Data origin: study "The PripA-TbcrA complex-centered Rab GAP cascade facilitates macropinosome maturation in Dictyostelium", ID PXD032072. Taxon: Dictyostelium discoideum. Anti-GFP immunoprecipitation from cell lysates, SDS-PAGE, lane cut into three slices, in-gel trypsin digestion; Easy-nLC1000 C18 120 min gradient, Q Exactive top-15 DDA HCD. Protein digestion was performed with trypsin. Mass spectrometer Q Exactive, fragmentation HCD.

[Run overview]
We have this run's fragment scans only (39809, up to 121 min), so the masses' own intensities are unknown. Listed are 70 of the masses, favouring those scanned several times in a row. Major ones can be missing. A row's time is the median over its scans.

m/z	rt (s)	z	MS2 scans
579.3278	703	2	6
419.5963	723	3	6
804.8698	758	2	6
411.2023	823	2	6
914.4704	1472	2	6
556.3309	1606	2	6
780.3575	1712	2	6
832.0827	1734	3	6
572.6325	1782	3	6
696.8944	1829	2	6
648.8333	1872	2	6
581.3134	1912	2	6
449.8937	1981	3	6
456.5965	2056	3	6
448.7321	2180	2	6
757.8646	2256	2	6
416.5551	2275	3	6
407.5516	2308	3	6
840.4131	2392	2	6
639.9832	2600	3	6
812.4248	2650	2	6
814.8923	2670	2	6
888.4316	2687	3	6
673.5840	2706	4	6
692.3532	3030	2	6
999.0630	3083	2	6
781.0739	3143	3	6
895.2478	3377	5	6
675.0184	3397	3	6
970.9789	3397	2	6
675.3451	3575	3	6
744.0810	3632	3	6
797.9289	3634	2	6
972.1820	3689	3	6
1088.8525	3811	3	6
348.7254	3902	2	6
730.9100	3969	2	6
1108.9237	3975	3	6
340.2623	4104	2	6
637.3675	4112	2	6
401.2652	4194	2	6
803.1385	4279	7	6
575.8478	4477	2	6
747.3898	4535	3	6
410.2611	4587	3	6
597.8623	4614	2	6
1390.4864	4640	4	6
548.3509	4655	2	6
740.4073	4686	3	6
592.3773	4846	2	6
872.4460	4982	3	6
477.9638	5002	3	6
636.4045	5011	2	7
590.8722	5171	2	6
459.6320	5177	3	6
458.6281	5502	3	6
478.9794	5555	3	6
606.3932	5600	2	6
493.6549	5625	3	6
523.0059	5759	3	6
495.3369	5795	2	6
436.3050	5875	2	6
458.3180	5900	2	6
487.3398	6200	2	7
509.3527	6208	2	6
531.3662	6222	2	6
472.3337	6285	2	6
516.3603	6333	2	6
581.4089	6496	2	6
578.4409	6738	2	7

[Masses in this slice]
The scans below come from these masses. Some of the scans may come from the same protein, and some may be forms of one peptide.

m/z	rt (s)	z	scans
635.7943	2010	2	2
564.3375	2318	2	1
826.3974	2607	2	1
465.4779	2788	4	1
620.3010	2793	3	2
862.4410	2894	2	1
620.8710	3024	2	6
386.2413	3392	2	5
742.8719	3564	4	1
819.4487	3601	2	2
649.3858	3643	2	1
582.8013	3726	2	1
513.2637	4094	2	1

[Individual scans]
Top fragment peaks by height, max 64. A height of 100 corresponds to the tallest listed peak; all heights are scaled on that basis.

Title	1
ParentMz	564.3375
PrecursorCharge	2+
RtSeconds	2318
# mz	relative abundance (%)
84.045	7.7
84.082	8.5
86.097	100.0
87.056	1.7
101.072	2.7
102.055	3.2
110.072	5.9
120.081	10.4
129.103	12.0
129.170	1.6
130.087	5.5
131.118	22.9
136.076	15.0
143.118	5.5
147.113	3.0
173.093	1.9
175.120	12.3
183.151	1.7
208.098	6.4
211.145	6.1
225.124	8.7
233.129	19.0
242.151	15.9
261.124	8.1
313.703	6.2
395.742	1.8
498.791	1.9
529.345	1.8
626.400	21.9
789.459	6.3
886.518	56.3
Top candidate: IQPYPIIQR, very high, 99%
Assignments: 84.045 (immonium Q-NH3), 86.097 (immonium L/I), 101.072 (immonium Q), 136.076 (immonium Y), 175.120 (y1), 183.151 (int(PI-CO)), 211.145 (int(PI)), 225.124 (b2-NH3), 233.129 (int(PY-CO)), 242.151 (b2), 261.124 (int(PY)), 313.703 (y5++), 529.345 (y4), 626.400 (y5), 789.459 (y6), 886.518 (y7)

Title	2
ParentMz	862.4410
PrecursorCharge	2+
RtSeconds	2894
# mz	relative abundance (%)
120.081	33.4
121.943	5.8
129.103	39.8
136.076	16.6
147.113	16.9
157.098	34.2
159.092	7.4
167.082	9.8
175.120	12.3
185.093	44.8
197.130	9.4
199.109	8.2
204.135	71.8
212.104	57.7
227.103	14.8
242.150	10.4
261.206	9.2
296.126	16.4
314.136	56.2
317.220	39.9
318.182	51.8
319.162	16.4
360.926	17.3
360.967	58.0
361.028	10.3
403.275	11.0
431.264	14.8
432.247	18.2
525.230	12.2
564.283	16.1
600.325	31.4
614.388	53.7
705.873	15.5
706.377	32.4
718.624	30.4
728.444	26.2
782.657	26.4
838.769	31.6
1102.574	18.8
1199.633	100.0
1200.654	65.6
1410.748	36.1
Top candidate: SPEPNPSTWNPSIIGK, very high, 99%
Assignments: 129.103 (y1-H2O), 147.113 (y1), 157.098 (a2), 159.092 (immonium W), 167.082 (b2-H2O), 185.093 (b2), 199.109 (int(PE-CO)), 204.135 (y2), 212.104 (int(PN)), 227.103 (int(PE)), 296.126 (b3-H2O), 314.136 (b3), 317.220 (y3), 525.230 (b5), 600.325 (y11++), 614.388 (y6), 705.873 (y13++), 1199.633 (y11), 1410.748 (y13)

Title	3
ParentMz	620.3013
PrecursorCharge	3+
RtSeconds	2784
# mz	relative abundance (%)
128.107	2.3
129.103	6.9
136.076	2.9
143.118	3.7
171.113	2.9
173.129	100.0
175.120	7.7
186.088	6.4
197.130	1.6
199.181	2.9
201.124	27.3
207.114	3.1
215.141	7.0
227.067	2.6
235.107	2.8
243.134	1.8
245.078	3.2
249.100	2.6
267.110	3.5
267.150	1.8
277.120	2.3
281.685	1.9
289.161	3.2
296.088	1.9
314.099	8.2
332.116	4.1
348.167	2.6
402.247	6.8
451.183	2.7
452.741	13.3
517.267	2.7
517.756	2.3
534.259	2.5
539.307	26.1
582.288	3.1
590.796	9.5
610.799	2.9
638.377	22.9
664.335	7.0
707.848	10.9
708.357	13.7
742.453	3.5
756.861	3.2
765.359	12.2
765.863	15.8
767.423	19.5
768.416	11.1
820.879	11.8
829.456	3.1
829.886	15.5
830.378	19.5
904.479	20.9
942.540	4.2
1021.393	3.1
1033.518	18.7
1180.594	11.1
Top candidate: SLEDSFFEHEVHLNR, very high, 99%
Assignments: 173.129 (a2), 175.120 (y1), 201.124 (b2), 207.114 (int(SF-CO)), 215.141 (int(LE-CO)), 227.067 (int(ED-H2O)), 235.107 (int(SF)), 243.134 (int(LE)), 245.078 (int(ED)), 249.100 (int(EH-H2O)), 267.110 (int(EH)), 277.120 (int(FE)), 289.161 (y2), 402.247 (y3), 452.741 (y7++), 517.267 (y8++), 539.307 (y4), 582.288 (y9-NH3++), 590.796 (y9++), 638.377 (y5), 664.335 (y10++), 707.848 (y11++), 756.861 (y12-NH3++), 765.359 (y12++), 765.863 (y12++ isotope), 767.423 (y6), 820.879 (y13-H2O++), 829.886 (y13++), 904.479 (y7), 1033.518 (y8), 1180.594 (y9)

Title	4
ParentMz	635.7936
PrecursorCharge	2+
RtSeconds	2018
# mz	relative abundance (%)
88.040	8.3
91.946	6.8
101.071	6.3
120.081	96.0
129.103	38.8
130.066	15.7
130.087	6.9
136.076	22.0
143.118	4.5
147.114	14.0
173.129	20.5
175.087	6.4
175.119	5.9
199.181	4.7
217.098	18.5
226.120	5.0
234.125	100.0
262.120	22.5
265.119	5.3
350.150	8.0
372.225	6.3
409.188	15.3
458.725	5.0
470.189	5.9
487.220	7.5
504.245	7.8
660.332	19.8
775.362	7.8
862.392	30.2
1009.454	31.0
Top candidate: NFFSDGVNNEK, very high, 99%
Assignments: 88.040 (immonium D), 120.081 (immonium F), 129.103 (y1-H2O), 130.087 (y1-NH3), 147.114 (y1), 234.125 (a2), 262.120 (b2), 409.188 (b3), 487.220 (y4-NH3), 504.245 (y4), 660.332 (y6), 775.362 (y7), 862.392 (y8), 1009.454 (y9)

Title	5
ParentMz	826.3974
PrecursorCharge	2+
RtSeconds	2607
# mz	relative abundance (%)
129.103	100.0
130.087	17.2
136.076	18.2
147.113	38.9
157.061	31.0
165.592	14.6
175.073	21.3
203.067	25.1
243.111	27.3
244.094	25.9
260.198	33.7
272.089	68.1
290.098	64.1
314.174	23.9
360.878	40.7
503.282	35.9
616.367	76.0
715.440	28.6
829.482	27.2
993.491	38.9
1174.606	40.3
Top candidate: SSDSTDETNVLNEIK, very high, 99%
Assignments: 129.103 (y1-H2O), 130.087 (y1-NH3), 147.113 (y1), 157.061 (b2-H2O), 175.073 (b2), 203.067 (int(SD)), 244.094 (int(NE)), 260.198 (y2), 272.089 (b3-H2O), 290.098 (b3), 503.282 (y4), 616.367 (y5), 715.440 (y6), 829.482 (y7), 1174.606 (y10)

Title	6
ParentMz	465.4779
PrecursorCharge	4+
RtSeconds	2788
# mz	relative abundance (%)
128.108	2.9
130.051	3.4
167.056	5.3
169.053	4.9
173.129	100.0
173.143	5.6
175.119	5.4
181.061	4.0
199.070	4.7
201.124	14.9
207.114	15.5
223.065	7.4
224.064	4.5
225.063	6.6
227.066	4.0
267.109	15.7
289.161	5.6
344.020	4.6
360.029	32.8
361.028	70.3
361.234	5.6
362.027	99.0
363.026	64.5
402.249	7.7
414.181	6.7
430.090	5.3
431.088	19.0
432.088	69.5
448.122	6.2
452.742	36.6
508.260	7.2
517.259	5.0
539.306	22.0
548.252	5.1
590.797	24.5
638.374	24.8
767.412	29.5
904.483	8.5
The same neutral mass as scan 3, in a different charge state and at about the same time. Shared peaks include scan 3's y3, y4, y5, y6, y7, y7++, y8++ and y9++.
Top candidate: SLEDSFFEHEVHLNR, very high, 99%
Assignments: 173.129 (a2), 175.119 (y1), 201.124 (b2), 289.161 (y2), 402.249 (y3), 414.181 (int(FEH)), 452.742 (y7++), 508.260 (y8-H2O++), 517.259 (y8++), 539.306 (y4), 590.797 (y9++), 638.374 (y5), 767.412 (y6), 904.483 (y7)

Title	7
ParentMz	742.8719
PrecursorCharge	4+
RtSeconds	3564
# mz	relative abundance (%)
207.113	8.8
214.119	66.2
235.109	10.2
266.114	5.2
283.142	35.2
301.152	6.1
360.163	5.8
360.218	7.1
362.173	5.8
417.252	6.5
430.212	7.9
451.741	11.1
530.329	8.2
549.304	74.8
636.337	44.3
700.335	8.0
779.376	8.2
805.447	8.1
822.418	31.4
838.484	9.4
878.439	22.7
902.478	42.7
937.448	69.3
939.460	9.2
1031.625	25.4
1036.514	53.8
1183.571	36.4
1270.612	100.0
Top candidate: none found
Seems to contain ions of: NVSFVDWSPTGFK [z=2] - 214.119 (b2), 301.152 (b3), 549.304 (y5), 636.337 (y6), 822.418 (y7), 937.448 (y8), 1036.514 (y9), 1183.571 (y10), 1270.612 (y11)

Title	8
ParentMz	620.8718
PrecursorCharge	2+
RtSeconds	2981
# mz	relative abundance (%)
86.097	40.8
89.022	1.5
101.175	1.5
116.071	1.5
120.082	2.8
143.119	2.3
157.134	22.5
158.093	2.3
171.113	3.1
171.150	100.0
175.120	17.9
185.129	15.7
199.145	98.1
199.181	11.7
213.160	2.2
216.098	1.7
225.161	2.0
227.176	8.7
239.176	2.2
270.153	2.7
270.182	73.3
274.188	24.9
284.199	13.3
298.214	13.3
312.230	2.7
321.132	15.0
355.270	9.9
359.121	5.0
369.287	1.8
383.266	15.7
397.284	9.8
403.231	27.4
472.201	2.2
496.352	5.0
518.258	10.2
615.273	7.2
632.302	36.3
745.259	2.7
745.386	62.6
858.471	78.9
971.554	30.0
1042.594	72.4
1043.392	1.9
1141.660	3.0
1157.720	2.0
Top candidate: VALVLQAQKDR, very low, 35%
Assignments: 86.097 (immonium L/I), 143.119 (a2), 158.093 (y1-NH3), 171.113 (b2), 175.120 (y1), 284.199 (b3), 355.270 (a4), 383.266 (b4), 397.284 (int(ALVL)), 496.352 (b5), 745.386 (y6), 858.471 (y7), 1141.660 (y10)

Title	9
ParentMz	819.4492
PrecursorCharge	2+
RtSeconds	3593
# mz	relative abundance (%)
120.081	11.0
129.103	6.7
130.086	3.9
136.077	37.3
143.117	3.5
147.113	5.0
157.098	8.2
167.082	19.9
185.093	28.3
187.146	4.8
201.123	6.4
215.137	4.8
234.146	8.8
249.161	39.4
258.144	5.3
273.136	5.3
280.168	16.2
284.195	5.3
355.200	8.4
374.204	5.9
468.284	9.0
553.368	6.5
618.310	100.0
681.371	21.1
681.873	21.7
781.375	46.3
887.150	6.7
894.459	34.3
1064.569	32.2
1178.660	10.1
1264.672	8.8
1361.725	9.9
Top candidate: LYPSLGLLYPEGTSK, very high, 99%
Assignments: 129.103 (y1-H2O), 130.086 (y1-NH3), 136.077 (immonium Y), 147.113 (y1), 157.098 (int(PS-CO)), 167.082 (int(PS-H2O)), 185.093 (int(PS)), 201.123 (int(SL)), 234.146 (y2), 249.161 (a2), 258.144 (int(SLG)), 284.195 (int(LGL)), 355.200 (int(PSLG)), 374.204 (b3), 468.284 (int(PSLGL)), 618.310 (y6), 681.371 (y13++), 681.873 (y13++ isotope), 781.375 (y7), 894.459 (y8), 1064.569 (y10), 1264.672 (y12), 1361.725 (y13)

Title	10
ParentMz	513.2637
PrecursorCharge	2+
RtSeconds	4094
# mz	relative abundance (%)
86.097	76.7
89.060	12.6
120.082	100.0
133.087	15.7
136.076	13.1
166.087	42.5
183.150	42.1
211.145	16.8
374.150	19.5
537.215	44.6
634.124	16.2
Top candidate: MNQYIPIF, moderate, 70%
Assignments: 86.097 (immonium L/I), 120.082 (immonium F), 136.076 (immonium Y), 166.087 (y1), 183.150 (int(IP-CO)), 211.145 (int(IP)), 374.150 (b3), 537.215 (b4)

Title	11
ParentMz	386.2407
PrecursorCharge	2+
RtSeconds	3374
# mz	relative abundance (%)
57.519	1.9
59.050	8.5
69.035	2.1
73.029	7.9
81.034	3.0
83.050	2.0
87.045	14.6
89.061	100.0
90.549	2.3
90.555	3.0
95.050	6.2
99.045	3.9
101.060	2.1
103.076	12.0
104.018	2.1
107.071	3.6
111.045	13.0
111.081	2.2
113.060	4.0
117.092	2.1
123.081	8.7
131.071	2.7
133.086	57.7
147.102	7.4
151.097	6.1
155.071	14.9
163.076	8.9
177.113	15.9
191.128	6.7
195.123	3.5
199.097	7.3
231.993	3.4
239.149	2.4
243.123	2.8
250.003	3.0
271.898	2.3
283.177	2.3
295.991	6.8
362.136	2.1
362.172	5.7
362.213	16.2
Top candidate: no reliable match

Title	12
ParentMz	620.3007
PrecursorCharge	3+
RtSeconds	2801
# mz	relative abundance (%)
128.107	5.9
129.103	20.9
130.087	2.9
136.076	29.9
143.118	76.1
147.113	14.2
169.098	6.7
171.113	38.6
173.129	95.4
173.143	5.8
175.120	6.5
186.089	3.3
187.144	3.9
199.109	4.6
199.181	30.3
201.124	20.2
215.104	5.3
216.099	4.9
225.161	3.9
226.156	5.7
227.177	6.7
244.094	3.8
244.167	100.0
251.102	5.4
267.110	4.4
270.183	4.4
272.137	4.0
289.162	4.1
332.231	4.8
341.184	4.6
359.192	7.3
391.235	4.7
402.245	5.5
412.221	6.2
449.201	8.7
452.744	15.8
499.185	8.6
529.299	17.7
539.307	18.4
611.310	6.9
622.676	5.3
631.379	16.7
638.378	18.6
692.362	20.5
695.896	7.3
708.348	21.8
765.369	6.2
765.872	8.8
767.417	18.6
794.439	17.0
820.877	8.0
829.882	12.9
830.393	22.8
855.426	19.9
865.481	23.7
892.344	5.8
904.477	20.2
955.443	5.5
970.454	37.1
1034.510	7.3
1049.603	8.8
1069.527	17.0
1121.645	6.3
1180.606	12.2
The same precursor as scan 3 and at about the same time. Recurring here: that scan's y4, y5, y6, y7, y7++, y9, y12++ and y13++.
Top candidate: SLEDSFFEHEVHLNR, very high, 99%
Assignments: 173.129 (a2), 175.120 (y1), 201.124 (b2), 272.137 (y2-NH3), 289.162 (y2), 402.245 (y3), 452.744 (y7++), 539.307 (y4), 638.378 (y5), 765.369 (y12++), 765.872 (y12++ isotope), 767.417 (y6), 820.877 (y13-H2O++), 829.882 (y13++), 904.477 (y7), 1180.606 (y9)

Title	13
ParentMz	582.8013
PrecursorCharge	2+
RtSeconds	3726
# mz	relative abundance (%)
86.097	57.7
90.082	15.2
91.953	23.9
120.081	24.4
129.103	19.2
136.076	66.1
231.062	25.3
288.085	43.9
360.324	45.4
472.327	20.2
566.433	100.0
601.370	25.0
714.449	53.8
Top candidate: DDGYLEAILR, very high, 99%
Assignments: 86.097 (immonium L/I), 136.076 (immonium Y), 231.062 (b2), 288.085 (b3), 472.327 (y4), 601.370 (y5), 714.449 (y6)

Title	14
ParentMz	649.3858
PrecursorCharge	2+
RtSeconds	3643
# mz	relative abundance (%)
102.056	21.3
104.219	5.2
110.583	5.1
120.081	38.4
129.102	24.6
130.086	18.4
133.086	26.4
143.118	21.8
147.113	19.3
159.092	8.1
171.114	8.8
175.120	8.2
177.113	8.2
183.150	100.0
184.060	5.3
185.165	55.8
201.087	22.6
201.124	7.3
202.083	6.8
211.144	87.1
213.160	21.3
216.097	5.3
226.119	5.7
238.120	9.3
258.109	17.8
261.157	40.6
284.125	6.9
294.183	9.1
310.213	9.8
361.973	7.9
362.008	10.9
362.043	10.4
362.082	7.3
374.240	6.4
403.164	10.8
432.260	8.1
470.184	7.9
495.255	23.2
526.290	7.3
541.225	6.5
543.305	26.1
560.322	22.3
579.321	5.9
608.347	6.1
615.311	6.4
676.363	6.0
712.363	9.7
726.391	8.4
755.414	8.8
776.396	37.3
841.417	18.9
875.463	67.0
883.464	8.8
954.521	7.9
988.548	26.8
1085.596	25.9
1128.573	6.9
Top candidate: IVPLVTDWINK, very high, 99%
Assignments: 129.102 (y1-H2O), 130.086 (y1-NH3), 147.113 (y1), 159.092 (immonium W), 185.165 (a2), 213.160 (b2), 261.157 (y2), 310.213 (b3), 374.240 (y3), 403.164 (int(TDW)), 526.290 (int(PLVTD)), 543.305 (y9++), 560.322 (y4), 712.363 (int(PLVTDW)), 776.396 (y6), 875.463 (y7), 988.548 (y8), 1085.596 (y9)

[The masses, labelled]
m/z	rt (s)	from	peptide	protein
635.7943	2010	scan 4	NFFSDGVNNEK	vatD-1
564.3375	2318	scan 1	IQPYPIIQR	OB fold-containing protein, nucleic acid binding (Q54WC8)
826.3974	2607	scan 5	SSDSTDETNVLNEIK	OB fold-containing protein, nucleic acid binding (Q54WC8)
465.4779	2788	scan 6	SLEDSFFEHEVHLNR	vatD-1
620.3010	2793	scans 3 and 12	SLEDSFFEHEVHLNR	vatD-1
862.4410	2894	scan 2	SPEPNPSTWNPSIIGK	OB fold-containing protein, nucleic acid binding (Q54WC8)
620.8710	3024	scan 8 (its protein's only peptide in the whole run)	VALVLQAQKDR (only a guess)	vilA, if the peptide is right (rests on one peptide)
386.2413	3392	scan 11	unknown	-
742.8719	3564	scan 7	unknown	-
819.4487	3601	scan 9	LYPSLGLLYPEGTSK	vatD-1
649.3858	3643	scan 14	IVPLVTDWINK	OB fold-containing protein, nucleic acid binding (Q54WC8)
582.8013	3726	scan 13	DDGYLEAILR	vatD-1
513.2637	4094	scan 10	MNQYIPIF (uncertain)	vatD-1, if the peptide is right

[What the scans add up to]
- Scans 1, 2, 5 and 14: 4 peptides of OB fold-containing protein, nucleic acid binding (DDB_G0279755, Q54WC8). These scans cover residues 17-32, 266-280, 496-504 and 517-527 of its 549 residues.
- Scans 3, 4, 6, 9, 12 and 13: 4 peptides of V-type proton ATPase subunit d (vatD-1, P54641). These scans cover residues 18-27, 247-261 and 283-308 of its 356 residues. Scan 10 may belong here too.